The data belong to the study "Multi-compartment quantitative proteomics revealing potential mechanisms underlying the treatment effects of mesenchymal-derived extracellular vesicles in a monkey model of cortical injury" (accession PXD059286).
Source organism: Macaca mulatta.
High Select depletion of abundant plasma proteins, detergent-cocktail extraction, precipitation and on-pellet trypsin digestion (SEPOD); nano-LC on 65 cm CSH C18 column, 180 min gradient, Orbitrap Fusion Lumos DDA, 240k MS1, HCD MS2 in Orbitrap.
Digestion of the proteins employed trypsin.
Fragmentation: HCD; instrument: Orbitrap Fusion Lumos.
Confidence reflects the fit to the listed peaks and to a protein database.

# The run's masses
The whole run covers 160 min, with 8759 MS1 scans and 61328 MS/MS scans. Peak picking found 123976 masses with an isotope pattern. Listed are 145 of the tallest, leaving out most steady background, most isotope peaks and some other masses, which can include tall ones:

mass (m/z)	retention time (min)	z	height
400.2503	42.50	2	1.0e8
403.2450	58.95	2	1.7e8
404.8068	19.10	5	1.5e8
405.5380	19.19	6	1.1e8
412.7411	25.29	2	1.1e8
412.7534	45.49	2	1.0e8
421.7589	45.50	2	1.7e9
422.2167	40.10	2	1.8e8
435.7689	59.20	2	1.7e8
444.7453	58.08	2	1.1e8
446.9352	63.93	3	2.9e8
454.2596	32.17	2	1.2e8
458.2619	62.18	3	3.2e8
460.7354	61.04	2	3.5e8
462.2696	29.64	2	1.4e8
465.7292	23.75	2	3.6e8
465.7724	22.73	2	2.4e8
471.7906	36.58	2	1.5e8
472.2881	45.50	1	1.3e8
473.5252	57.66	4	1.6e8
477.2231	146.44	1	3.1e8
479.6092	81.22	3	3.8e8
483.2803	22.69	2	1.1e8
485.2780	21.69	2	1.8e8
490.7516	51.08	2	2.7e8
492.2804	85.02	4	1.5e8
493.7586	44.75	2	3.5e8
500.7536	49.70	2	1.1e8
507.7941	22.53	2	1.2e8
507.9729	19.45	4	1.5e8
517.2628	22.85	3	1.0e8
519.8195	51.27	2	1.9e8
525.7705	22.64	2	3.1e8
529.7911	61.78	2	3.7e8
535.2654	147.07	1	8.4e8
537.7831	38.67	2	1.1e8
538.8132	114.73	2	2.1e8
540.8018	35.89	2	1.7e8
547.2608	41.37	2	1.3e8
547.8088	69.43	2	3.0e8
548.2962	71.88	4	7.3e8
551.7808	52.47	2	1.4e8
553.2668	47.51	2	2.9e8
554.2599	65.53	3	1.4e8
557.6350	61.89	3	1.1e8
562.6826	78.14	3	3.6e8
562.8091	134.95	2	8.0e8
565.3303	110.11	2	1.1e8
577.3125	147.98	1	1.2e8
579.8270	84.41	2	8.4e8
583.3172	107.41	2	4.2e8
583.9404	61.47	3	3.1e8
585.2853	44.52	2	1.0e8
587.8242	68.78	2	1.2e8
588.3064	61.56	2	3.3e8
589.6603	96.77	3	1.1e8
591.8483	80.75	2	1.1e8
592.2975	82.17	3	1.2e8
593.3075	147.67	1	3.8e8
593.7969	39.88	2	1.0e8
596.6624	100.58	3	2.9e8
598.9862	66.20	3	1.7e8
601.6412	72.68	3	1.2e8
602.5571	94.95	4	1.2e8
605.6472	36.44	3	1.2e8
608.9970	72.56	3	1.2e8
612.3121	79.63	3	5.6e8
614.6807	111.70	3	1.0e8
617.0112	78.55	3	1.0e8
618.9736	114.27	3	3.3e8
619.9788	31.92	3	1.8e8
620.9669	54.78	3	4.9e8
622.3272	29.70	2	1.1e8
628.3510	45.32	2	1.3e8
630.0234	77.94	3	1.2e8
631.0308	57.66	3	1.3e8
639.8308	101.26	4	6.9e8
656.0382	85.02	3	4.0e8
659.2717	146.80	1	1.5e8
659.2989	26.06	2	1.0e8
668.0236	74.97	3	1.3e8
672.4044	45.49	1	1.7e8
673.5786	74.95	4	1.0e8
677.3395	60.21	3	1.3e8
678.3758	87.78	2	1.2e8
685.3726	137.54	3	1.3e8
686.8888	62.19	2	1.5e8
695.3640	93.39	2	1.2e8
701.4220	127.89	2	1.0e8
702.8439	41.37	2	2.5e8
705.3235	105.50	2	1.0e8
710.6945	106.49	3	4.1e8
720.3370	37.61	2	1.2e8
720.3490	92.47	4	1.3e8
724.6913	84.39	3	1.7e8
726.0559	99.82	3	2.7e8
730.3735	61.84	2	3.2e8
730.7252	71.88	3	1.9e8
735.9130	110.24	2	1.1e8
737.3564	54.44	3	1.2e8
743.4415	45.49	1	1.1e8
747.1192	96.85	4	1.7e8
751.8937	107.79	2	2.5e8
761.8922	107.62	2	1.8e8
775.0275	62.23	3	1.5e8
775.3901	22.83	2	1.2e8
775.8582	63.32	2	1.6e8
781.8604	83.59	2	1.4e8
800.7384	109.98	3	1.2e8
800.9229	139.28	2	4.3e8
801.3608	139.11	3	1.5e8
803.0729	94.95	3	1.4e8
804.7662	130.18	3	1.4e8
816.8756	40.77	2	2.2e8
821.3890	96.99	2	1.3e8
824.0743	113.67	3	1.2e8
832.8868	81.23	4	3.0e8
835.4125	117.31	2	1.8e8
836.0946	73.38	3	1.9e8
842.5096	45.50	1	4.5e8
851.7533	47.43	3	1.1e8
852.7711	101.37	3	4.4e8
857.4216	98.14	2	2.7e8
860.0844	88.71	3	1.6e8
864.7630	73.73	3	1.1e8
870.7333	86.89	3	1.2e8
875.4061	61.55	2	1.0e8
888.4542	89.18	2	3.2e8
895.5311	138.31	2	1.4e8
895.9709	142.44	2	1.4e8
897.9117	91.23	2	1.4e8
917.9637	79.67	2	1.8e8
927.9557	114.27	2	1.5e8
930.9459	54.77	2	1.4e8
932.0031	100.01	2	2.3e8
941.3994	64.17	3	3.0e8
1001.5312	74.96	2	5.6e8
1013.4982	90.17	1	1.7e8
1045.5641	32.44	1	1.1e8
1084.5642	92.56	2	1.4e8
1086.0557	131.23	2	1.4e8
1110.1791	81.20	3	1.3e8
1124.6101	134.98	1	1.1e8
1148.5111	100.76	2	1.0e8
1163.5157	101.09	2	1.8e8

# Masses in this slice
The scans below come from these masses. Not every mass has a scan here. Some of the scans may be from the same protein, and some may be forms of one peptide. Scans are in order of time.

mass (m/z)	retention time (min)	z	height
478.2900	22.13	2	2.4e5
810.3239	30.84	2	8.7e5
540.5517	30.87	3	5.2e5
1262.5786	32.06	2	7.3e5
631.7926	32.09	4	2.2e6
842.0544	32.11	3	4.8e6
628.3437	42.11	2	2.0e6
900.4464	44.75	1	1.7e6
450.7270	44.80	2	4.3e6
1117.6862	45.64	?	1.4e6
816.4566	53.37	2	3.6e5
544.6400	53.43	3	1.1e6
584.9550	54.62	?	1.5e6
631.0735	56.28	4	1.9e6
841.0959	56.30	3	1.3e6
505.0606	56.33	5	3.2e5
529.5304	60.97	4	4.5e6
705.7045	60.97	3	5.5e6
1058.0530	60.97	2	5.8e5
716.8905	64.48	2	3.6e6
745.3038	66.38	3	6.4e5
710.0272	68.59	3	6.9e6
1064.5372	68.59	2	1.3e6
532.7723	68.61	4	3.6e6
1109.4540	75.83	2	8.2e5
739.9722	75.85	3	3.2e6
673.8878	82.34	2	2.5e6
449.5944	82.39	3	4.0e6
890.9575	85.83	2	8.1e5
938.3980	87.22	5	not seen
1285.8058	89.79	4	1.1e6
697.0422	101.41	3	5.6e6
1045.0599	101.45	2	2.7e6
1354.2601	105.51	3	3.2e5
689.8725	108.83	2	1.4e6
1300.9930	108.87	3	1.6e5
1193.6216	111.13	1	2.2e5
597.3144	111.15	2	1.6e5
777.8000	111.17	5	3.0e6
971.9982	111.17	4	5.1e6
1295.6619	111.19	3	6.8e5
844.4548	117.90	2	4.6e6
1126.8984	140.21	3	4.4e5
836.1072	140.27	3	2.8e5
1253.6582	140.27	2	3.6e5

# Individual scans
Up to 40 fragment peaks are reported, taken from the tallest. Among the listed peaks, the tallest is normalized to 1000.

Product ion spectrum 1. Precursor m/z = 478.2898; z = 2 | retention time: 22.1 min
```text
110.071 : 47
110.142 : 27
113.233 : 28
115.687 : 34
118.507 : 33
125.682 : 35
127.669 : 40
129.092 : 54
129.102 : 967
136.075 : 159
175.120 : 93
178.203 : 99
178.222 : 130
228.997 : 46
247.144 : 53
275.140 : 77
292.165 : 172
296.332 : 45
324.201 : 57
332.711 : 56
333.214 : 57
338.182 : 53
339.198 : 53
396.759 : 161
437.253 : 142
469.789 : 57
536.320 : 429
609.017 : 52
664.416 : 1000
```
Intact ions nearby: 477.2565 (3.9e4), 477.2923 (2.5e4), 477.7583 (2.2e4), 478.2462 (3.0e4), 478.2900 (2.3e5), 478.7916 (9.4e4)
Labelled peaks: 664.416: y5 | 536.320: y4 | 292.165: b2 | 396.759: y6++ | 136.075: Imm-Y | 437.253: y3 | 175.120: y1 | 275.140: b2-NH3 | 324.201: y5-NH3++ | 332.711: y5++ | 338.182: y2
Candidate: YKKVVYR
Estimated confidence: 99%
Lower-ranked matches: none in contention

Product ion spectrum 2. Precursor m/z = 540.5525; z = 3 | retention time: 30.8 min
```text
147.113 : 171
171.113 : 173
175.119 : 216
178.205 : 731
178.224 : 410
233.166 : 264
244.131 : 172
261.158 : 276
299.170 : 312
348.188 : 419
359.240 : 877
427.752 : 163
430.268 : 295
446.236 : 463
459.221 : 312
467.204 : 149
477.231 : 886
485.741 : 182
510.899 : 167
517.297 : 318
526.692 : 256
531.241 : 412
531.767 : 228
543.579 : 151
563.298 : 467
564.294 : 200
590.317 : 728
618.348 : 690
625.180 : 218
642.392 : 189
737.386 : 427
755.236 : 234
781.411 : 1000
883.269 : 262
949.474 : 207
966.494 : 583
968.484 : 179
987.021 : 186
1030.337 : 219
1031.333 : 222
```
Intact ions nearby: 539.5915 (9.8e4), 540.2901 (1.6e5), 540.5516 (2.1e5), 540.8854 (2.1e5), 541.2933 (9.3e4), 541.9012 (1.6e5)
Labelled peaks: 477.231: y4 | 590.317: y5 | 737.386: y6 | 348.188: y3 | 459.221: y4-H2O | 261.158: y2 | 883.269: b7 | 1031.333: b8 M+1 | 1030.337: b8 | 625.180: b5 | 244.131: y2-NH3 | 147.113: y1
Candidate: VNKDDEEFIESNK, carrying an iron(III) ion in place of three protons (+52.911 Da) at an undetermined site
Estimated confidence: 90%
Lower-ranked matches: none in contention

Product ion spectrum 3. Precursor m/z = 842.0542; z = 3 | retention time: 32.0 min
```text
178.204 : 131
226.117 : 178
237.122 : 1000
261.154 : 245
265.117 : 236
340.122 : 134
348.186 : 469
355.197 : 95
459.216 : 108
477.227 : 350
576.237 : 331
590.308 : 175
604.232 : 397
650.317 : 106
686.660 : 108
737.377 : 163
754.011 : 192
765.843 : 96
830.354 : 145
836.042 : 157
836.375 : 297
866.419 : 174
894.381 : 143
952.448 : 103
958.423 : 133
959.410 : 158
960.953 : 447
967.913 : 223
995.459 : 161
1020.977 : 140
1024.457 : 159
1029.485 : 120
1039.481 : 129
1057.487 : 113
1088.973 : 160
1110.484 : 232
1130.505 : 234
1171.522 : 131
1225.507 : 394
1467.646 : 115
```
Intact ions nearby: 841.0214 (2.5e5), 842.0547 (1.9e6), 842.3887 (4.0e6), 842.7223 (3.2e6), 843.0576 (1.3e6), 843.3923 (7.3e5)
Relative to scan 2, the neutral mass is about 904.51 Da heavier. Shared peaks include scan 2's y2, y3, y4, y5 and y6.
Labelled peaks: 237.122: a2 | 348.186: y3 | 960.953: y16++ | 604.232: b5 | 1225.507: y10 | 477.227: y4 | 576.237: a5 | 836.375: parent-NH3+++ | 261.154: y2 | 265.117: b2 | 1130.505: y19++ | 1110.484: y9 | 967.913: b16++ | 754.011: y19+++ | 590.308: y5 | 866.419: y7 | 737.377: y6 | 995.459: y8 | 1088.973: b18++ | 1024.457: b17++ | 959.410: b16-NH3++ | 836.042: parent-H2O+++ | 894.381: b15++ | 1020.977: y17-NH3++ | 340.122: int. SDH | 958.423: b8 | 1171.522: b10 | 1039.481: b9-H2O | 1029.485: y17++ | 1467.646: y12 | 1057.487: b9 | 459.216: y4-H2O | 650.317: b11++ | 952.448: y16-NH3++ | 355.197: int. PEK
Candidate: TYSDHPEKVNKDDEEFIESNK
Estimated confidence: 99%
Lower-ranked matches: none in contention

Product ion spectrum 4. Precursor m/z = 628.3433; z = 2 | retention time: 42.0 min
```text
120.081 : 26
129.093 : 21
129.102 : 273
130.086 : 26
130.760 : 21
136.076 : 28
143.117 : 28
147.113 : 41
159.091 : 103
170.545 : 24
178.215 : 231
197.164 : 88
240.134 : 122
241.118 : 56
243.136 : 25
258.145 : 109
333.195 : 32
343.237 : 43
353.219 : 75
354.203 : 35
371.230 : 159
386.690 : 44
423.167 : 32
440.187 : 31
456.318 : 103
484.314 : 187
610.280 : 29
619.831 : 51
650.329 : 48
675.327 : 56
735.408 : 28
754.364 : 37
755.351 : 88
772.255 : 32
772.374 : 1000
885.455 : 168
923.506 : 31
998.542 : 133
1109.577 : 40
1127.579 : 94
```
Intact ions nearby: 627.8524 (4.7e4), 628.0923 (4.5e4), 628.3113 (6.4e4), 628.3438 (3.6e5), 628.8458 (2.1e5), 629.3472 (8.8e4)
Labelled peaks: 772.374: y7 | 129.102: y1-H2O | 484.314: b4 | 885.455: y8 | 371.230: b3 | 998.542: y9 | 240.134: b2-H2O | 258.145: b2 | 456.318: a4 | 159.091: Imm-W | 1127.579: y10 | 755.351: y7-NH3 | 353.219: b3-H2O | 241.118: b2-NH3 | 675.327: y6 | 619.831: parent-NH3++ | 386.690: y7++ | 343.237: a3 | 147.113: y1 | 1109.577: b10 | 354.203: b3-NH3 | 333.195: y2 | 440.187: int. PGGNN | 923.506: b9 | 130.086: y1-NH3 | 243.136: int. EI
Candidate: KEILPGGNNWK
Estimated confidence: 99%
Lower-ranked matches: none in contention

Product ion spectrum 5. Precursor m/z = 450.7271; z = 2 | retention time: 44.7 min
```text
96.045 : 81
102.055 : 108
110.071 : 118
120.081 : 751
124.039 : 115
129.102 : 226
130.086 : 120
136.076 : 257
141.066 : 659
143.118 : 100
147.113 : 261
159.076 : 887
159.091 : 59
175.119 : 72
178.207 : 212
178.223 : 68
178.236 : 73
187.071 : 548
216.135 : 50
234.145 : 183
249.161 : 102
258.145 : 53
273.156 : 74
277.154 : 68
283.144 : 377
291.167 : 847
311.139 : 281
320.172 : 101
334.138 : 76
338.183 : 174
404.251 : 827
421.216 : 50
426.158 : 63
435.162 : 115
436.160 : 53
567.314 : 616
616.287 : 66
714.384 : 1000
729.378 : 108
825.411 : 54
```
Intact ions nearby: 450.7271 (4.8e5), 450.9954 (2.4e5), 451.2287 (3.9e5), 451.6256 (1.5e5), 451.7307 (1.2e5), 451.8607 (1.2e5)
Labelled peaks: 714.384: y6 | 159.076: a2 | 291.167: y3 | 404.251: y4 | 120.081: Imm-F | 567.314: y5 | 187.071: b2 | 283.144: int. FY-CO | 311.139: int. FY | 147.113: y1 | 136.076: Imm-Y | 129.102: y1-H2O | 234.145: y2 | 130.086: y1-NH3 | 102.055: Imm-E | 249.161: int. YI-CO | 334.138: b3 | 273.156: y3-H2O | 277.154: int. YI | 825.411: y7-H2O | 258.145: int. IGS | 216.135: y2-H2O
Candidate: GEFYIGSK
Estimated confidence: 99%
Lower-ranked matches: none in contention

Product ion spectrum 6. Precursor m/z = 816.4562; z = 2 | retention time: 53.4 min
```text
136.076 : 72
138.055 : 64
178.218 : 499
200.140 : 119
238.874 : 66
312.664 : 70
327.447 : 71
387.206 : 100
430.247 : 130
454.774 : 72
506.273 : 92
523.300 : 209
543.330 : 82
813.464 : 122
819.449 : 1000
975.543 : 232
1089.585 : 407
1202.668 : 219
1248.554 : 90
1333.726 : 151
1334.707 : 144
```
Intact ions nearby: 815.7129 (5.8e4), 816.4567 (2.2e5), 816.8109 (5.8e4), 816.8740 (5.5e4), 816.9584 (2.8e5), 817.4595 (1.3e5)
Labelled peaks: 819.449: y8 | 1089.585: y11 | 975.543: y10 | 1202.668: y12 | 523.300: y5 | 1333.726: y13 | 430.247: b4 | 813.464: b8 | 200.140: b2 | 506.273: y5-NH3 | 543.330: b5
Candidate: AKVMLNGVPAQPPGPR
Estimated confidence: 90%
Lower-ranked matches: none in contention

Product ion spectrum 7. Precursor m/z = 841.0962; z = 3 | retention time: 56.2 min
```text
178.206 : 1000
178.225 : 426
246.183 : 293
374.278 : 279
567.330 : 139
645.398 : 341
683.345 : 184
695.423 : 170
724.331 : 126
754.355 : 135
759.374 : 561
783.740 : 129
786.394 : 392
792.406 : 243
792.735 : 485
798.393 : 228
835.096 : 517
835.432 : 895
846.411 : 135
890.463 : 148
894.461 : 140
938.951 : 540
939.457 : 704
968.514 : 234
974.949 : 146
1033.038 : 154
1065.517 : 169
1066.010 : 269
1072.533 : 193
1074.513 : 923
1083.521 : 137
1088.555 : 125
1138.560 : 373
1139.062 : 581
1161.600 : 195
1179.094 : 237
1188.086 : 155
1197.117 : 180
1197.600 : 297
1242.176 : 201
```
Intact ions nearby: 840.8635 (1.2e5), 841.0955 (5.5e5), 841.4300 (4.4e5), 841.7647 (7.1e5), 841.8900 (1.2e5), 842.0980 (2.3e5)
Labelled peaks: 1074.513: b20++ | 835.432: parent-NH3+++ | 939.457: b17++ M+1 | 1139.062: b21++ M+1 | 938.951: b17++ | 835.096: parent-H2O+++ | 1138.560: b21++ | 645.398: y6 | 246.183: y2 | 374.278: y3 | 1179.094: b22-H2O++ | 968.514: y9 | 1188.086: b22++
Candidate: KAEEEHLGILGPQLHADVGDKVK and a calcium ion in place of two protons (+37.947 Da), position not fixed by the fragments
Estimated confidence: 30%
Lower-ranked matches: another sequence or form [70%]

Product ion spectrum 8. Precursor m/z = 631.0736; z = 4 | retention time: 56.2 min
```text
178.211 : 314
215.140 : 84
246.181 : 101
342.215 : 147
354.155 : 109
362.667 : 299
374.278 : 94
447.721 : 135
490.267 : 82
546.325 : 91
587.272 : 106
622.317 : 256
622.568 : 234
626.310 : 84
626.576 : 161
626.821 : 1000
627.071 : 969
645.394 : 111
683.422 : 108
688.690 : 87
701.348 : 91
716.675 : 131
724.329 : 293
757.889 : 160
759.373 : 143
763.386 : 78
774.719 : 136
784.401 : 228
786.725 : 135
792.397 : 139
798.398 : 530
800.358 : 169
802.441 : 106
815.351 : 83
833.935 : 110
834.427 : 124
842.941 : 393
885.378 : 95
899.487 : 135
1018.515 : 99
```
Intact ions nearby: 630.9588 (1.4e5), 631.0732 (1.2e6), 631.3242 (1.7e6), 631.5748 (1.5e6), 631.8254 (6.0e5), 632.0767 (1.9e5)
Labelled peaks: 626.821: parent-NH3++++ | 627.071: parent-NH3++++ M+1 | 798.398: y22+++ | 842.941: y16++ | 362.667: b6++ | 724.329: b6 | 626.576: parent-H2O++++ | 757.889: y14++ | 759.373: b21+++ | 792.397: b22+++ | 774.719: y21+++ | 447.721: b8++ | 899.487: y17++ | 716.675: b20+++ | 834.427: y16-NH3++ | 645.394: y6 | 833.935: y16-H2O++ | 354.155: b6-NH3++ | 587.272: b5 | 246.181: y2 | 374.278: y3 | 546.325: y5 | 701.348: y13++ | 688.690: y19+++ | 626.310: b17+++
Candidate: KAEEEHLGILGPQLHADVGDKVK + a calcium ion in place of two protons (+37.947 Da) (site open)
Estimated confidence: 90%
Lower-ranked matches: none in contention

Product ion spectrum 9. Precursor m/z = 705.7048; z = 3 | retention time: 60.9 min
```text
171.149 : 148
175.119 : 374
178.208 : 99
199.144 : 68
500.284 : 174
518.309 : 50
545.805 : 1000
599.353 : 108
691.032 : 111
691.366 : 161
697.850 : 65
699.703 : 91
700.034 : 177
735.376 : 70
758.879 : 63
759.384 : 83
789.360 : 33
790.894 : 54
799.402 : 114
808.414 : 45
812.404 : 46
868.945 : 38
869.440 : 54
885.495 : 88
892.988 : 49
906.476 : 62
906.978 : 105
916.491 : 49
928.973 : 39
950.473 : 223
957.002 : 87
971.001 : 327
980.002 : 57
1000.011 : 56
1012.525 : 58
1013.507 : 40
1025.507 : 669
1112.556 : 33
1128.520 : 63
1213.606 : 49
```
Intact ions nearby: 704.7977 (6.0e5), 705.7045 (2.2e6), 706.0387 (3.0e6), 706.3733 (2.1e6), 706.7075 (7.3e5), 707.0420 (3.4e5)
Labelled peaks: 545.805: y9++ | 1025.507: b8 | 175.119: y1 | 971.001: b16++ | 950.473: y15-NH3++ | 700.034: parent-NH3+++ | 500.284: y4 | 171.149: a2 | 799.402: y13++ | 599.353: y5 | 906.978: b15++ M+1 | 699.703: parent-H2O+++ | 885.495: y7-NH3 | 759.384: b12++ M+1 | 735.376: y12++ | 199.144: b2 | 758.879: b12++ | 906.476: b15++ | 1000.011: y16-NH3++ | 790.894: y13-NH3++ | 869.440: y14-NH3++ M+1 | 518.309: b4 | 808.414: b13++ | 868.945: y14-NH3++
Candidate: VVYRQYTDSTFRVPVER
Estimated confidence: 99%
Lower-ranked matches: none in contention

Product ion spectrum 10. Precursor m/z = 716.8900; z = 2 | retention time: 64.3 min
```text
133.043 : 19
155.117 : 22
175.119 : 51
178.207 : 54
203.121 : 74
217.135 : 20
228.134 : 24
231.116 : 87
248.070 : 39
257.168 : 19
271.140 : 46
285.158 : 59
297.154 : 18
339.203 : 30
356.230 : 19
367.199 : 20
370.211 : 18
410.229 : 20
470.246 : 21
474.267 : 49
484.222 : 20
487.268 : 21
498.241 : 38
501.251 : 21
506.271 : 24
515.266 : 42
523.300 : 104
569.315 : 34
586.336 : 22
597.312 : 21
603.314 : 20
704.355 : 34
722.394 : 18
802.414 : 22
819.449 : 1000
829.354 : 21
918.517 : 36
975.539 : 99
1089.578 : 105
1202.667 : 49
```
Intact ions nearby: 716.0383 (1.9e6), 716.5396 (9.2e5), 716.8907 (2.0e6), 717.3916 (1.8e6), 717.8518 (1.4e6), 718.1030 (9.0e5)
Compared with scan 6, this peptide measures about 199.13 Da lighter. Recurring here: that scan's y5, y8, y10, y11 and y12. Shifted by that mass: that scan's b4 to 231.116 (b2 here).
Labelled peaks: 819.449: y8 | 1089.578: y11 | 523.300: y5 | 975.539: y10 | 231.116: b2 | 203.121: a2 | 285.158: int. LNG | 175.119: y1 | 1202.667: y12 | 271.140: int. NGV | 515.266: b5 | 498.241: b5-NH3 | 918.517: y9 | 228.134: int. LN | 506.271: y5-NH3 | 487.268: a5 | 597.312: b6-NH3 | 410.229: y8++ | 297.154: int. PAQ | 722.394: y7
Candidate: VMLNGVPAQPPGPR
Estimated confidence: 99%
Lower-ranked matches: none in contention

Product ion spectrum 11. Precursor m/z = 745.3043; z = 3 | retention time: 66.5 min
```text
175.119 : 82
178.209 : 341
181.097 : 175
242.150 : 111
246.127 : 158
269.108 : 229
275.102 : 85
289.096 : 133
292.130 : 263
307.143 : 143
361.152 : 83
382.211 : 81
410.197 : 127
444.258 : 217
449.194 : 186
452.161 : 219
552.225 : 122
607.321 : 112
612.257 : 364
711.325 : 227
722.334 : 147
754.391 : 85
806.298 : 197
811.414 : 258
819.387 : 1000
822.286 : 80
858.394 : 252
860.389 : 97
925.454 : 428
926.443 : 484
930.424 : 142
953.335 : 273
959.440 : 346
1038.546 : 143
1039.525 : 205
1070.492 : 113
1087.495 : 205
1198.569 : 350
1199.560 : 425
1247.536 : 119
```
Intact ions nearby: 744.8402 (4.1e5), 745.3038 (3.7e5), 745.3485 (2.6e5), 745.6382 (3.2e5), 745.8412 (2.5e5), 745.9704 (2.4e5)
Labelled peaks: 819.387: y7 | 953.335: b8 | 269.108: b2 | 806.298: b7 | 722.334: y6 | 307.143: y2 | 930.424: y8-NH3 | 410.197: y7++ | 552.225: y4 | 382.211: int. PGLN
Candidate: MHSMN[+0.9840]GFM[+15.9949]YGNQPGLNMC[+57.0215]K
Estimated confidence: 65%
Lower-ranked matches: MHSM[+15.9949]N[+0.9840]GFMYGNQPGLNMC[+57.0215]K [20%]; another sequence or form [15%]

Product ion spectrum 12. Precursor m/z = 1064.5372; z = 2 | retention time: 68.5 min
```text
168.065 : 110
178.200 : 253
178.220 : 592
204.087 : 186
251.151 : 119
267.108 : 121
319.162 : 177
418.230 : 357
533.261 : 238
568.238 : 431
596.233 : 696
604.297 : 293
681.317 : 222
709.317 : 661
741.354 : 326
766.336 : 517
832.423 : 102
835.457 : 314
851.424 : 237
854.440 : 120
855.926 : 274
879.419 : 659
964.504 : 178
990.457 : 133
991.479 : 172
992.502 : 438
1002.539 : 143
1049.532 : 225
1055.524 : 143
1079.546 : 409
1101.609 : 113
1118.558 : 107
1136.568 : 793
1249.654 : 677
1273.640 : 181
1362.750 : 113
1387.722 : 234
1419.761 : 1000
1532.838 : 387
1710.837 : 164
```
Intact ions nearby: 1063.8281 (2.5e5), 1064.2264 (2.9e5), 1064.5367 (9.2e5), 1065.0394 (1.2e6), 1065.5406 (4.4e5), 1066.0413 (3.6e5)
Labelled peaks: 1419.761: y14 | 1136.568: y11 | 596.233: b5 | 1249.654: y12 | 709.317: b6 | 879.419: b8 | 766.336: b7 | 992.502: b9 | 568.238: a5 | 1079.546: y10 | 1532.838: y15 | 418.230: y4 | 741.354: y7 | 835.457: y16++ | 604.297: y6 | 855.926: b16++ | 533.261: y5 | 851.424: a8 | 1387.722: b13 | 1049.532: b10 | 681.317: a6 | 964.504: y18++ | 319.162: y3 | 991.479: b19++ | 1710.837: b16 | 1055.524: parent-H2O++ | 267.108: int. EH | 854.440: y8 | 251.151: int. HL | 1362.750: y13 | 1118.558: y11-H2O
Candidate: AEEEHLGILGPQLHADVGDK
Estimated confidence: 99%
Lower-ranked matches: none in contention

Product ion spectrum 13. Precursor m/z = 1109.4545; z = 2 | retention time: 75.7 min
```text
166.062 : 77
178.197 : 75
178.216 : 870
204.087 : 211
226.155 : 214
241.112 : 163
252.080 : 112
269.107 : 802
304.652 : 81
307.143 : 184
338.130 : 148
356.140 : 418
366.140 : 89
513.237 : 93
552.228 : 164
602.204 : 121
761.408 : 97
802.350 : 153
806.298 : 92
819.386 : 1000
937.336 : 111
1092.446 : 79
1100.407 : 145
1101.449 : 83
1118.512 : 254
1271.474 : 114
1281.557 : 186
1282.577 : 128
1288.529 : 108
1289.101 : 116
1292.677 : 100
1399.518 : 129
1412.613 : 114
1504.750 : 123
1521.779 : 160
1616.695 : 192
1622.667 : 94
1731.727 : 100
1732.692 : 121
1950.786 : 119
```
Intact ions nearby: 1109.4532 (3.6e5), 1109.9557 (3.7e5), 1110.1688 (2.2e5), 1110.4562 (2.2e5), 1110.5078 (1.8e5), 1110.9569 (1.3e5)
Labelled peaks: 819.386: y7 | 269.107: b2 | 356.140: b3 | 1118.512: y10 | 1616.695: y14 | 1281.557: y11 | 307.143: y2 | 552.228: y4 | 241.112: a2 | 802.350: y7-NH3 | 338.130: b3-H2O | 1100.407: b9 | 1399.518: b12 | 602.204: b5 | 1412.613: y12 | 1271.474: b11 | 937.336: b8 | 1731.727: y15 | 806.298: b7
Candidate: MHSMN[+0.9840]GFMYGNQPGLNMC[+57.0215]K
Estimated confidence: 99%
Lower-ranked matches: none in contention

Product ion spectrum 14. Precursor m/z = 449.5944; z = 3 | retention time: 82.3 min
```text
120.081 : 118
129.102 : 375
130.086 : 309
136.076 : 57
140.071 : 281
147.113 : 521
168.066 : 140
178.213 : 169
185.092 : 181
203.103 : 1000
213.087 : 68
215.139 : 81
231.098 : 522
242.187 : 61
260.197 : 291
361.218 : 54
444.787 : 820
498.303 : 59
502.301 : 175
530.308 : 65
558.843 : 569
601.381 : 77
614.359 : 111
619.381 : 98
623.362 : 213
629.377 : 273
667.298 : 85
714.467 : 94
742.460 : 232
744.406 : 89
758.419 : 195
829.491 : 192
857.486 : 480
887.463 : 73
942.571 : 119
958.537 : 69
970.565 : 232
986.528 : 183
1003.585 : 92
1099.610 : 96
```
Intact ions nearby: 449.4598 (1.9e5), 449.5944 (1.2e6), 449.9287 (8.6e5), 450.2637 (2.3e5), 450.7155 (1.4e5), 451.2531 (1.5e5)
Labelled peaks: 203.103: a2 | 444.787: y7++ | 558.843: y9++ | 231.098: b2 | 147.113: y1 | 129.102: y1-H2O | 130.086: y1-NH3 | 260.197: y2 | 623.362: y10++ | 502.301: y8++ | 614.359: y10-H2O++ | 619.381: y5 | 213.087: b2-H2O | 530.308: int. LRPY | 242.187: y2-H2O | 498.303: int. LDLR | 136.076: Imm-Y
Candidate: TELDLRPYVLK
Estimated confidence: 99%
Lower-ranked matches: none in contention

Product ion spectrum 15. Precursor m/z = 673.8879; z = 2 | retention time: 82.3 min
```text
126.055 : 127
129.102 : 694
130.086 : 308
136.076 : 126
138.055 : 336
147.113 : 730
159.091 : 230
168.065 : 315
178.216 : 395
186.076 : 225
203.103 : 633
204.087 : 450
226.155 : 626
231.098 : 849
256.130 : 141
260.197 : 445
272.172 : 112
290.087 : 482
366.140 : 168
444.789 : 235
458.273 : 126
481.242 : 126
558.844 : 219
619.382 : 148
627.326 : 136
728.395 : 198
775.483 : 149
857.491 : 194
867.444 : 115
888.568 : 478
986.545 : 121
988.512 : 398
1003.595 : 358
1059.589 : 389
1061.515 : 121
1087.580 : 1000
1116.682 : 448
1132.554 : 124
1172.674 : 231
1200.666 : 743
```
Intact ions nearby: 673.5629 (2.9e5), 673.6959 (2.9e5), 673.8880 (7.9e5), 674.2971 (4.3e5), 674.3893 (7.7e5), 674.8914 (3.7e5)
Same neutral mass as scan 14, at another charge and at about the same time. Recurring here: scan 14's b2, y1, y2, y5, y7++ and y9++.
Labelled peaks: 1087.580: b9 | 231.098: b2 | 1200.666: b10 | 147.113: y1 | 129.102: y1-H2O | 203.103: a2 | 888.568: y7 | 1116.682: y9 | 260.197: y2 | 988.512: b8 | 1059.589: a9 | 1003.595: y8 | 130.086: y1-NH3 | 444.789: y7++ | 1172.674: a10 | 558.844: y9++ | 728.395: b6 | 775.483: y6 | 619.382: y5 | 136.076: Imm-Y
Candidate: TELDLRPYVLK
Estimated confidence: 99%
Lower-ranked matches: none in contention

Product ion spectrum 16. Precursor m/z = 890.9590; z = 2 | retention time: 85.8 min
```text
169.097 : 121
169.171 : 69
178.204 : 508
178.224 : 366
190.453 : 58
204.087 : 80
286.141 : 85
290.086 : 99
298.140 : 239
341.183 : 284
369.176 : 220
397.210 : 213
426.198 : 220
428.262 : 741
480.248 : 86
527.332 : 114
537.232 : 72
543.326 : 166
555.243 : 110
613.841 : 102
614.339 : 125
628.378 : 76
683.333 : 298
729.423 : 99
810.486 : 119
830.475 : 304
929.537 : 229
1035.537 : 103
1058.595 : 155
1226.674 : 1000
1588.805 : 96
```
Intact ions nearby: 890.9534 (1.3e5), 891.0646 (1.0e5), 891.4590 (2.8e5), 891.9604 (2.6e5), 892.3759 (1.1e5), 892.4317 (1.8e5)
Labelled peaks: 1226.674: y12 | 428.262: y4 | 830.475: y8 | 341.183: a4 | 298.140: int. EPA | 929.537: y9 | 426.198: b5 | 369.176: b4 | 397.210: int. PAEV | 1058.595: y10 | 614.339: y12++ M+1 | 169.097: int. PA | 527.332: y5 | 555.243: b6 | 613.841: y12++ | 729.423: y7 | 1588.805: b17-H2O | 286.141: int. VGE | 628.378: y6 | 537.232: b6-H2O
Candidate: [-17.0265]-QSAVGEPAEVTTTVPVGR
Estimated confidence: 98%
Lower-ranked matches: none in contention

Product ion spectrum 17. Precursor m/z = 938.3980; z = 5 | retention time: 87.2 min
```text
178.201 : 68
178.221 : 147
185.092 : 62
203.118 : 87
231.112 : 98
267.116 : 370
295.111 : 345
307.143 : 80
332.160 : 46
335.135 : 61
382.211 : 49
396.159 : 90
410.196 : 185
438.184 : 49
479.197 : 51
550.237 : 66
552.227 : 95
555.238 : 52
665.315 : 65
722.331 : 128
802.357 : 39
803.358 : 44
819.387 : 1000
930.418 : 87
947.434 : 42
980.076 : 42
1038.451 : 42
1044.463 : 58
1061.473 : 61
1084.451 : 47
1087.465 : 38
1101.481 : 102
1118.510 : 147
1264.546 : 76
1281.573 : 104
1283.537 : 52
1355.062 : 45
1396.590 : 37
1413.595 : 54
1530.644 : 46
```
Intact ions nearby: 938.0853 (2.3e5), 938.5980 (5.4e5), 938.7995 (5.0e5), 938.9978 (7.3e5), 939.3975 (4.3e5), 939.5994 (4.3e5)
Against scan 13, the neutral mass is about 2470.06 Da heavier. Recurring here: that scan's y2, y4, y7, y10 and y11.
Labelled peaks: 819.387: y7 | 267.116: a2 | 295.111: b2 | 410.196: y7++ | 1118.510: y10 | 722.331: y6 | 1281.573: y11 | 1101.481: y10-NH3 | 231.112: b2-CH4SO | 552.227: y4 | 396.159: b3 | 930.418: y8-NH3 | 307.143: y2 | 1264.546: y11-NH3 | 550.237: b5-H2O | 665.315: y5 | 335.135: int. YGN | 1044.463: y9-NH3 | 555.238: int. PDQVD | 479.197: b4-H2O | 438.184: y3 | 382.211: int. PGLN | 332.160: b3-CH4SO | 802.357: y7-NH3
Candidate: M[+15.9949]FTTAPDQVDKEDEDFQESNKMHSMNGFMYGNQPGLNMC[+57.0215]K
Estimated confidence: 90%
Lower-ranked matches: none in contention

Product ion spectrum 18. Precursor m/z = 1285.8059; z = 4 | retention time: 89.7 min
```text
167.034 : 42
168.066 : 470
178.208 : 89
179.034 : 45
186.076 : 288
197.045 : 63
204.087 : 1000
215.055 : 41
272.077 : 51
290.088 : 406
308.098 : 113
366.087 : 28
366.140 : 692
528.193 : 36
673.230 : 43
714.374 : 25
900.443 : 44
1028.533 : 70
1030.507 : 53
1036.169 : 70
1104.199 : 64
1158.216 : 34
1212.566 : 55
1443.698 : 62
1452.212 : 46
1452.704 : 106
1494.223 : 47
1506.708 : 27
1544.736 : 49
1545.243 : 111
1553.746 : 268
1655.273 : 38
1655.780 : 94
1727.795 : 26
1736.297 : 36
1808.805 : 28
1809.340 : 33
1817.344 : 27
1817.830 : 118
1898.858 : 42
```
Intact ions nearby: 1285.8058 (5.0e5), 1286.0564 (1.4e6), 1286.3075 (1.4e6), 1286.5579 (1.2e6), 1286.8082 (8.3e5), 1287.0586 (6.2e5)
Labelled peaks: none
Candidate: unassigned

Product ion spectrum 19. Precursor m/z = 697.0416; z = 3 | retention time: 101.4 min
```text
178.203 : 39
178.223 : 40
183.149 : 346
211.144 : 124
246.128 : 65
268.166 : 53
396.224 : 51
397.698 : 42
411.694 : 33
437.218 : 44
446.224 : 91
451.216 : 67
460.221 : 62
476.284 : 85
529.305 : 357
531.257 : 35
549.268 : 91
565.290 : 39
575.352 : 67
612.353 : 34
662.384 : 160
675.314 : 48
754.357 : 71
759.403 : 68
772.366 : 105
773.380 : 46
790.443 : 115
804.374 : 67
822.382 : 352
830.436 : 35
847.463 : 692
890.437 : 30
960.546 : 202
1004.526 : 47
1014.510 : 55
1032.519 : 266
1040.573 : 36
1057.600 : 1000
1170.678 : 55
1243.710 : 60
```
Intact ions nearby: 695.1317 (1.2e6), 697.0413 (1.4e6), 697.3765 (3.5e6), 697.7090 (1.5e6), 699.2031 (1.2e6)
Labelled peaks: 1057.600: y10 | 847.463: y8 | 529.305: y10++ | 822.382: b7 | 183.149: int. PL-CO | 1032.519: b9 | 960.546: y9 | 662.384: y6 | 211.144: int. PL | 790.443: y7 | 476.284: y4 | 804.374: b7-H2O | 575.352: y5 | 451.216: b8-H2O++ | 246.128: a2 | 460.221: b8++ | 1170.678: y11 | 1014.510: b9-H2O | 268.166: int. PIG | 396.224: int. PIGQ | 675.314: b6 | 1004.526: a9 | 565.290: b10++ | 1040.573: y10-NH3 | 830.436: y8-NH3 | 411.694: b7++
Candidate: C[+57.0215]LKDGTFPLPIGQSVTVTR
Estimated confidence: 99%
Lower-ranked matches: none in contention

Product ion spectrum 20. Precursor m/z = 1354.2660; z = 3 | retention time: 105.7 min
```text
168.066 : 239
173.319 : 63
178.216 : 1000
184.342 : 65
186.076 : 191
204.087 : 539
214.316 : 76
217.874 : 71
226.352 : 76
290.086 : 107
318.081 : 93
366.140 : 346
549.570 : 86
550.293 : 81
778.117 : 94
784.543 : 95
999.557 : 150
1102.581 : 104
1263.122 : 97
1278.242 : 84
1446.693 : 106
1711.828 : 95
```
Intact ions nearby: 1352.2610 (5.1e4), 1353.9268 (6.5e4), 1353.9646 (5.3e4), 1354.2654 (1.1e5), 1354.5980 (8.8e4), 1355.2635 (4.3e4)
Labelled peaks: none
Candidate: none found

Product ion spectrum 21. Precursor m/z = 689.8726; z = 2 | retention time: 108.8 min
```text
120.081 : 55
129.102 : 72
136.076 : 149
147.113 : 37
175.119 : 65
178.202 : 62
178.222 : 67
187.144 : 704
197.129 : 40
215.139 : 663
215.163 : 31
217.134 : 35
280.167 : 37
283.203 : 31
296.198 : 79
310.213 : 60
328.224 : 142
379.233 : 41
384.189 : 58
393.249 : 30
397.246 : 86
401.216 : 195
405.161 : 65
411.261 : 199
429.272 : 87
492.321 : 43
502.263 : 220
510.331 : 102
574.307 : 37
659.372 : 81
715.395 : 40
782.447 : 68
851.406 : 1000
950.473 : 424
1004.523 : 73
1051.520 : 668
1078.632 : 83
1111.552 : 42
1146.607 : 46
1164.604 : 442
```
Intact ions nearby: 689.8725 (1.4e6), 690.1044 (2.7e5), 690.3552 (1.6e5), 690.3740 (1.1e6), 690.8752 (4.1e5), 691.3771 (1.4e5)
Labelled peaks: 851.406: y6 | 187.144: a2 | 1051.520: y8 | 215.139: b2 | 1164.604: y9 | 950.473: y7 | 502.263: y4 | 411.261: b4-H2O | 401.216: y3 | 136.076: Imm-Y | 328.224: b3 | 510.331: b5-H2O | 429.272: b4 | 175.119: y1 | 310.213: b3-H2O | 384.189: y3-NH3 | 1146.607: y9-H2O | 197.129: b2-H2O
Candidate: TLLTVYWTPER
Estimated confidence: 99%
Lower-ranked matches: none in contention

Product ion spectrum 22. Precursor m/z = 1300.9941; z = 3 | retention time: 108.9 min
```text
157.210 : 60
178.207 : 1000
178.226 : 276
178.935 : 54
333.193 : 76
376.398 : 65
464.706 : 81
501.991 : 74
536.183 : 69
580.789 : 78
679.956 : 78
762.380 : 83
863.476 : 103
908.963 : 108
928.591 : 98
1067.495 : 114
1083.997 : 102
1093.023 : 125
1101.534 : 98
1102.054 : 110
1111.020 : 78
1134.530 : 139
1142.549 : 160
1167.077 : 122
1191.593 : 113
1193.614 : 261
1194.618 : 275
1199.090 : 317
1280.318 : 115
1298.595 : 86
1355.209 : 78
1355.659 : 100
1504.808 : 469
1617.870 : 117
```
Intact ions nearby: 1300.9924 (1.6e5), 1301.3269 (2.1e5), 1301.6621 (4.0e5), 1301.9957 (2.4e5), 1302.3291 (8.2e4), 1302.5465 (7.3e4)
Labelled peaks: 1504.808: y13 | 1199.090: b22++ | 1194.618: y10 M+1 | 1193.614: y10 | 1142.549: b21++ | 1093.023: b20++ | 1167.077: y21-NH3++ | 1617.870: y14 | 1083.997: b20-H2O++ | 333.193: y2
Candidate: NM[+15.9949]ATRPYSIHAHGVQTESSTVIPTLPGETLTYVWK
Estimated confidence: 60%
Lower-ranked matches: another sequence or form [40%]

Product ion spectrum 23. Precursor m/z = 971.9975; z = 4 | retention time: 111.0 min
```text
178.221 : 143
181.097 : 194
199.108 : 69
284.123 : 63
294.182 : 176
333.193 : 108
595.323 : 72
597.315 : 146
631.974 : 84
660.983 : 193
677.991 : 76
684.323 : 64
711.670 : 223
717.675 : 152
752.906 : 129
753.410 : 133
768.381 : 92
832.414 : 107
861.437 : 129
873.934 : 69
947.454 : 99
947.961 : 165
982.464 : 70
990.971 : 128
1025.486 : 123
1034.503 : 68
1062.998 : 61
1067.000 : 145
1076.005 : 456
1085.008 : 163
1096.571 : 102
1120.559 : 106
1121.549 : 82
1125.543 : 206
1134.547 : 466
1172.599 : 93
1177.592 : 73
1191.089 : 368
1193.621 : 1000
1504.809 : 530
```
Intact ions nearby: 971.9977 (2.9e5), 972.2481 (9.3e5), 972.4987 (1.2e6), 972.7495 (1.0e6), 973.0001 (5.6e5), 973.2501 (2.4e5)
Labelled peaks: 1193.621: y10 | 1504.809: y13 | 1134.547: b21++ | 1076.005: b20-H2O++ | 1191.089: b22++ | 1125.543: b21-H2O++ | 181.097: int. PT-H2O | 660.983: b18+++ | 947.961: b17++ M+1 | 1085.008: b20++ | 597.315: y10++ | 753.410: y13++ M+1 | 752.906: y13++ | 990.971: b18++ | 1025.486: b19-H2O++ | 333.193: y2 | 832.414: b15++ | 1096.571: y9 | 947.454: b17++ | 768.381: b14++ | 631.974: b17+++ | 595.323: y4 | 982.464: b18-NH3++ | 199.108: int. PT | 873.934: b16-H2O++ | 1034.503: b9 | 284.123: int. PGE
Candidate: NMATRPYSIHAHGVQTESSTVIPTLPGETLTYVWK
Estimated confidence: 90%
Lower-ranked matches: none in contention

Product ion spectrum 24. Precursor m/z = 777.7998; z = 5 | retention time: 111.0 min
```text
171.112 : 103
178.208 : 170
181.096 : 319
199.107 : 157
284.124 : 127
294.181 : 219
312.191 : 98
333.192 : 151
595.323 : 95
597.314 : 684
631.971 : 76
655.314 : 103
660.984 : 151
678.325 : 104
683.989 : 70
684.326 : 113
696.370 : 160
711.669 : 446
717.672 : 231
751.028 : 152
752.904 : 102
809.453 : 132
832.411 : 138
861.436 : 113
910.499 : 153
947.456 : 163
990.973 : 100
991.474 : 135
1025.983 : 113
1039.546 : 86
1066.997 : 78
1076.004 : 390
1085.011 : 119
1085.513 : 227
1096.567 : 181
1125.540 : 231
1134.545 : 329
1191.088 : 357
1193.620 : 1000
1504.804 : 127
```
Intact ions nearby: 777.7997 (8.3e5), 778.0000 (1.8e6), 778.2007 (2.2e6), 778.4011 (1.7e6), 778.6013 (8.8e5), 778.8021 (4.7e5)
The same neutral mass as scan 23, in a different charge state and at about the same time. Shared peaks include scan 23's b22++, y2, y4, y9, y10, y10++, y13 and y13++.
Labelled peaks: 1193.620: y10 | 597.314: y10++ | 1076.004: b20-H2O++ | 1191.088: b22++ | 1134.545: b21++ | 181.096: int. PT-H2O | 1125.540: b21-H2O++ | 1085.513: b20++ M+1 | 294.181: int. IPT-H2O | 1096.567: y9 | 947.456: b17++ | 696.370: y5 | 199.107: int. PT | 910.499: y7 | 660.984: b18+++ | 333.192: y2 | 832.411: b15++ | 991.474: b18++ M+1 | 809.453: y6 | 284.124: int. PGE | 1504.804: y13 | 1085.011: b20++ | 1025.983: b19-NH3++ | 171.112: int. PT-CO | 752.904: y13++ | 990.973: b18++ | 312.191: int. IPT | 595.323: y4 | 1039.546: y8 | 631.971: b17+++
Candidate: NMATRPYSIHAHGVQTESSTVIPTLPGETLTYVWK
Estimated confidence: 90%
Lower-ranked matches: none in contention

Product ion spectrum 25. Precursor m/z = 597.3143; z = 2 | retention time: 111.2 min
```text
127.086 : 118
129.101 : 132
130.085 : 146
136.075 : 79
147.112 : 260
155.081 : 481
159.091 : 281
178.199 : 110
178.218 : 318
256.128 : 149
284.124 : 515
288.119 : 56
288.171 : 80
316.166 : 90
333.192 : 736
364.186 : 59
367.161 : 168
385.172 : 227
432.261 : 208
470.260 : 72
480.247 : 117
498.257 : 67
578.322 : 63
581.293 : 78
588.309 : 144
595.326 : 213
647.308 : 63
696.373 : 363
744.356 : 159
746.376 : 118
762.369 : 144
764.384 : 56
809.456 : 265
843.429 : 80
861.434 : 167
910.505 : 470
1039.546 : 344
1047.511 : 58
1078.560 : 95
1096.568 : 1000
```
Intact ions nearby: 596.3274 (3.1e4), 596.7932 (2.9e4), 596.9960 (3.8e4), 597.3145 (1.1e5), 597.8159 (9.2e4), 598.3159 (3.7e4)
Against scan 23, this peptide measures about 2691.35 Da lighter. The two peak together, so the shorter may have broken off the longer in the ion source. The peaks in common include that scan's y2, y4 and y9.
Labelled peaks: 1096.568: y9 | 333.192: y2 | 284.124: b3 | 155.081: b2 | 910.505: y7 | 696.373: y5 | 1039.546: y8 | 159.091: Imm-W | 809.456: y6 | 147.112: y1 | 385.172: b4 | 595.326: y4 | 432.261: y3 | 367.161: b4-H2O | 861.434: b8 | 744.356: b7-H2O | 256.128: a3 | 130.085: y1-NH3 | 588.309: parent-H2O++ | 762.369: b7 | 129.101: y1-H2O | 127.086: a2 | 480.247: b5-H2O | 1078.560: y9-H2O | 316.166: y2-NH3 | 843.429: b8-H2O | 136.075: Imm-Y | 581.293: b6-H2O | 470.260: a5 | 498.257: b5 | 364.186: int. TYV | 1047.511: b9 | 288.119: int. GET
Candidate: PGETLTYVWK
Estimated confidence: 99%
Lower-ranked matches: none in contention

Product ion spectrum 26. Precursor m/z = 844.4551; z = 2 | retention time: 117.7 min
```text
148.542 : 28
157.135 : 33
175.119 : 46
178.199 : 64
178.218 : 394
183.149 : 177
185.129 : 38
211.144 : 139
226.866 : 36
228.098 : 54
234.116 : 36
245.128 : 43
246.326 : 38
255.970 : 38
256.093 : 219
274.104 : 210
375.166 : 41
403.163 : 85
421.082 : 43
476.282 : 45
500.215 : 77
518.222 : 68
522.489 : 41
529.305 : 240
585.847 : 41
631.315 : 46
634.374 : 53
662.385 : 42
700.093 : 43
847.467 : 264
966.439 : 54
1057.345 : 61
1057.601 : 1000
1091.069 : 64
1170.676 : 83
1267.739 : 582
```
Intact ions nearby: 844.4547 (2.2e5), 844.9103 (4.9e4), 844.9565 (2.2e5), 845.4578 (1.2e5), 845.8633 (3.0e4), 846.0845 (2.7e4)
Compared with scan 19, the neutral mass is about 401.21 Da lighter. The peaks in common include scan 19's y4, y6, y8, y10 and y10++. Shifted by that mass: that scan's b6 to 274.104 (b3 here), b9 to 631.315 (b6 here).
Labelled peaks: 1057.601: y10 | 1267.739: y12 | 847.467: y8 | 529.305: y10++ | 256.093: b3-H2O | 274.104: b3 | 183.149: int. PL-CO | 211.144: int. PL | 403.163: b4-H2O | 500.215: b5-H2O | 518.222: b5 | 634.374: y12++ | 631.315: b6 | 175.119: y1 | 476.282: y4 | 245.128: int. FP | 662.385: y6 | 585.847: y11++
Candidate: DGTFPLPIGQSVTVTR
Estimated confidence: 99%
Lower-ranked matches: none in contention

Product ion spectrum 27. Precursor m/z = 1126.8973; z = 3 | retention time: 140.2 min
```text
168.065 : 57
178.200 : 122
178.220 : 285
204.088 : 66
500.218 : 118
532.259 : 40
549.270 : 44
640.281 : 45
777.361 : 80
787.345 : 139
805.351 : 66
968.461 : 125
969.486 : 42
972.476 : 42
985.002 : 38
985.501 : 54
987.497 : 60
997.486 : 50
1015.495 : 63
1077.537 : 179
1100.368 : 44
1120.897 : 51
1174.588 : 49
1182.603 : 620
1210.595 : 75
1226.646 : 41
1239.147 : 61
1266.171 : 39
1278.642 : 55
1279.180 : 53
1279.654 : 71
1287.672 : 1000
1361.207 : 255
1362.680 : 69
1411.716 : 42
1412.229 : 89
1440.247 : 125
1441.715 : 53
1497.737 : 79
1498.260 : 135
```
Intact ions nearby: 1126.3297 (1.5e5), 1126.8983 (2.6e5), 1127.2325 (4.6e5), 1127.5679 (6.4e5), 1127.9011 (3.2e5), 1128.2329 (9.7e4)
Labelled peaks: 1287.672: y23++ | 1182.603: y21++ | 1361.207: y24++ | 1077.537: y19++ | 787.345: b7-H2O | 968.461: y8 | 1440.247: y26++ | 500.218: b4 | 1412.229: y25++ M+1 | 777.361: a7 | 1497.737: b14 | 1210.595: y10 | 805.351: b7 | 1015.495: b9 | 1239.147: y22++ | 987.497: a9 | 985.501: y17++ M+1 | 1120.897: parent-H2O+++ | 997.486: b9-H2O | 640.281: b6-H2O | 1411.716: y25++ | 985.002: y17++
Candidate: C[+39.9949]LKDGTFPLPIGQSVTVTRDLEGTYLC[+57.0215]QAR
Estimated confidence: 35%
Lower-ranked matches: another sequence or form [65%]

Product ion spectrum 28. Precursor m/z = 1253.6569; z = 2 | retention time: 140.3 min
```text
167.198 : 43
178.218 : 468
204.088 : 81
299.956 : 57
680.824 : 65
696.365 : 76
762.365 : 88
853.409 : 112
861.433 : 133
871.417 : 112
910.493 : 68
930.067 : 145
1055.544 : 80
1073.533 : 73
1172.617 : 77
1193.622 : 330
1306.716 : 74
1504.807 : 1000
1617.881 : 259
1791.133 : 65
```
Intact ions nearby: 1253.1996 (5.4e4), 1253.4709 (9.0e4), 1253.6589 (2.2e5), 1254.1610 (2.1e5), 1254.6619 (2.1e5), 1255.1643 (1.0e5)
Against scan 24, this peptide measures about 1378.66 Da lighter. Recurring here: scan 24's y5, y7, y10 and y13.
Labelled peaks: 1504.807: y13 | 1193.622: y10 | 1617.881: y14 | 871.417: b9-H2O | 696.365: y5 | 1306.716: y11 | 910.493: y7
Candidate: GVQTESSTVIPTLPGETLTYVWK
Estimated confidence: 90%
Lower-ranked matches: none in contention

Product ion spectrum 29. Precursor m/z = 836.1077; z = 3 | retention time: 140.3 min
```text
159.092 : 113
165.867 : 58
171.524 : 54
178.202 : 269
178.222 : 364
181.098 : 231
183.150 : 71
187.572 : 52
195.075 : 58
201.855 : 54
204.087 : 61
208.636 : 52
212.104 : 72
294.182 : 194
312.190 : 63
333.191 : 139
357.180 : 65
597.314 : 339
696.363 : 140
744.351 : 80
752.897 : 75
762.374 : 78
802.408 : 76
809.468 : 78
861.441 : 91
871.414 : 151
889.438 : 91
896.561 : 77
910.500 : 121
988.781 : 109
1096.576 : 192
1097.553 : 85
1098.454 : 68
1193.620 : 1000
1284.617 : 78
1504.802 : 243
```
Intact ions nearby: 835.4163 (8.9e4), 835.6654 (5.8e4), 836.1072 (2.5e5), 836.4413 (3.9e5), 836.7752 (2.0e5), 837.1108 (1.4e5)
The same neutral mass as scan 28, in a different charge state and at about the same time. Shared peaks include scan 28's y5, y7, y10 and y13.
Labelled peaks: 1193.620: y10 | 597.314: y10++ | 1504.802: y13 | 294.182: int. IPT-H2O | 1096.576: y9 | 871.414: b9-H2O | 696.363: y5 | 333.191: y2 | 910.500: y7 | 159.092: Imm-W | 889.438: b9 | 809.468: y6 | 752.897: y13++ | 312.190: int. IPT
Candidate: GVQTESSTVIPTLPGETLTYVWK
Estimated confidence: 90%
Lower-ranked matches: none in contention

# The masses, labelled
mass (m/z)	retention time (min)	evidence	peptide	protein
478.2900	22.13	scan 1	YKKVVYR	Ceruloplasmin (A0A1D5QT32)
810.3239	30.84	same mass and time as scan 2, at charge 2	VNKDDEEFIESNK with an iron(III) ion in place of three protons (+52.911 Da); the site is not settled	Ceruloplasmin (A0A1D5QT32)
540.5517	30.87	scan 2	VNKDDEEFIESNK, carrying an iron(III) ion in place of three protons (+52.911 Da) at an undetermined site	Ceruloplasmin (A0A1D5QT32)
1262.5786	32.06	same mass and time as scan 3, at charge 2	TYSDHPEKVNKDDEEFIESNK	Ceruloplasmin (A0A1D5QT32)
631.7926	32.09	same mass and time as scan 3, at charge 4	TYSDHPEKVNKDDEEFIESNK	Ceruloplasmin (A0A1D5QT32)
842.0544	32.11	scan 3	TYSDHPEKVNKDDEEFIESNK	Ceruloplasmin (A0A1D5QT32)
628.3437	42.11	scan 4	KEILPGGNNWK	ICAM1
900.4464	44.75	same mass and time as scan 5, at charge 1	GEFYIGSK	Ceruloplasmin (A0A1D5QT32)
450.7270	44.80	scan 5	GEFYIGSK	Ceruloplasmin (A0A1D5QT32)
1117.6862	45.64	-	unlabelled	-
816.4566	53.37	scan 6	AKVMLNGVPAQPPGPR	ICAM1
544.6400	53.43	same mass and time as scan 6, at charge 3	AKVMLNGVPAQPPGPR	ICAM1
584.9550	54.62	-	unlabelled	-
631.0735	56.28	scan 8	KAEEEHLGILGPQLHADVGDKVK with a calcium ion in place of two protons (+37.947 Da); the site is not settled	Ceruloplasmin (A0A1D5QT32)
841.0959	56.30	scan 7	KAEEEHLGILGPQLHADVGDKVK and a calcium ion in place of two protons (+37.947 Da), position not fixed by the fragments (only a guess)	Ceruloplasmin (A0A1D5QT32), if the peptide is right
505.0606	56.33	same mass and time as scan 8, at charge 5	KAEEEHLGILGPQLHADVGDKVK with a calcium ion in place of two protons (+37.947 Da) (unlocalised)	Ceruloplasmin (A0A1D5QT32)
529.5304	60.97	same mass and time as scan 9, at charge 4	VVYRQYTDSTFRVPVER	Ceruloplasmin (A0A1D5QT32)
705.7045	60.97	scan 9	VVYRQYTDSTFRVPVER	Ceruloplasmin (A0A1D5QT32)
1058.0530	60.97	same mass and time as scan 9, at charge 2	VVYRQYTDSTFRVPVER	Ceruloplasmin (A0A1D5QT32)
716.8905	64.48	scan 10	VMLNGVPAQPPGPR	ICAM1
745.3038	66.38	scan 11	MHSMN[+0.9840]GFM[+15.9949]YGNQPGLNMC[+57.0215]K (site uncertain)	Ceruloplasmin (A0A1D5QT32)
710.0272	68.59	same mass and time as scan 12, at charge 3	AEEEHLGILGPQLHADVGDK	Ceruloplasmin (A0A1D5QT32)
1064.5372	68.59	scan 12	AEEEHLGILGPQLHADVGDK	Ceruloplasmin (A0A1D5QT32)
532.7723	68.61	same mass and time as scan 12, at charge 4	AEEEHLGILGPQLHADVGDK	Ceruloplasmin (A0A1D5QT32)
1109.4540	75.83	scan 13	MHSMN[+0.9840]GFMYGNQPGLNMC[+57.0215]K	Ceruloplasmin (A0A1D5QT32)
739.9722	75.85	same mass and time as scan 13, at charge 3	MHSMN[+0.9840]GFMYGNQPGLNMC[+57.0215]K	Ceruloplasmin (A0A1D5QT32)
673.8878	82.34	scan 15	TELDLRPYVLK	ICAM1
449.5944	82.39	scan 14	TELDLRPYVLK	ICAM1
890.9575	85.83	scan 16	[-17.0265]-QSAVGEPAEVTTTVPVGR	ICAM1
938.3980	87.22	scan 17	M[+15.9949]FTTAPDQVDKEDEDFQESNKMHSMNGFMYGNQPGLNMC[+57.0215]K	Ceruloplasmin (A0A1D5QT32)
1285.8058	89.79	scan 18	unlabelled	-
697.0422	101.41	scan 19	C[+57.0215]LKDGTFPLPIGQSVTVTR	ICAM1
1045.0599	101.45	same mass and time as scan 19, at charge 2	C[+57.0215]LKDGTFPLPIGQSVTVTR	ICAM1
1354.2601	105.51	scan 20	unlabelled	-
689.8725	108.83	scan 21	TLLTVYWTPER	ICAM1
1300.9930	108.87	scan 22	NM[+15.9949]ATRPYSIHAHGVQTESSTVIPTLPGETLTYVWK (uncertain)	Ceruloplasmin (A0A1D5QT32), if the peptide is right
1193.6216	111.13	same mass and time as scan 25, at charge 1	PGETLTYVWK	Ceruloplasmin (A0A1D5QT32)
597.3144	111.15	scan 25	PGETLTYVWK	Ceruloplasmin (A0A1D5QT32)
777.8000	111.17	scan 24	NMATRPYSIHAHGVQTESSTVIPTLPGETLTYVWK	Ceruloplasmin (A0A1D5QT32)
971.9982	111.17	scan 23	NMATRPYSIHAHGVQTESSTVIPTLPGETLTYVWK	Ceruloplasmin (A0A1D5QT32)
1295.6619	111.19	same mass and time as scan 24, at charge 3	NMATRPYSIHAHGVQTESSTVIPTLPGETLTYVWK	Ceruloplasmin (A0A1D5QT32)
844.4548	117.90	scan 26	DGTFPLPIGQSVTVTR	ICAM1
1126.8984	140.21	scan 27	C[+39.9949]LKDGTFPLPIGQSVTVTRDLEGTYLC[+57.0215]QAR (only a guess)	ICAM1, if the peptide is right
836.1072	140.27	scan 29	GVQTESSTVIPTLPGETLTYVWK	Ceruloplasmin (A0A1D5QT32)
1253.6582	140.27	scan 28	GVQTESSTVIPTLPGETLTYVWK	Ceruloplasmin (A0A1D5QT32)

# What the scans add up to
- Scans 1, 2, 3, 5, 8, 9, 11, 12, 13, 17, 23, 24, 25, 28 and 29: 12 peptides of Ceruloplasmin (CP, A0A1D5QT32). These scans cover residues 599-638, 771-821, 826-860 and 937-957 of its 1065 residues. Scans 7 and 22 may belong here too.
- Scans 4, 6, 10, 14, 15, 16, 19, 21 and 26: 8 peptides of Intercellular adhesion molecule 1 (ICAM1, Q5NKV6). These scans cover residues 67-77, 105-115, 160-177, 188-198, 338-353 and 431-449 of its 532 residues. Scan 27 may belong here too.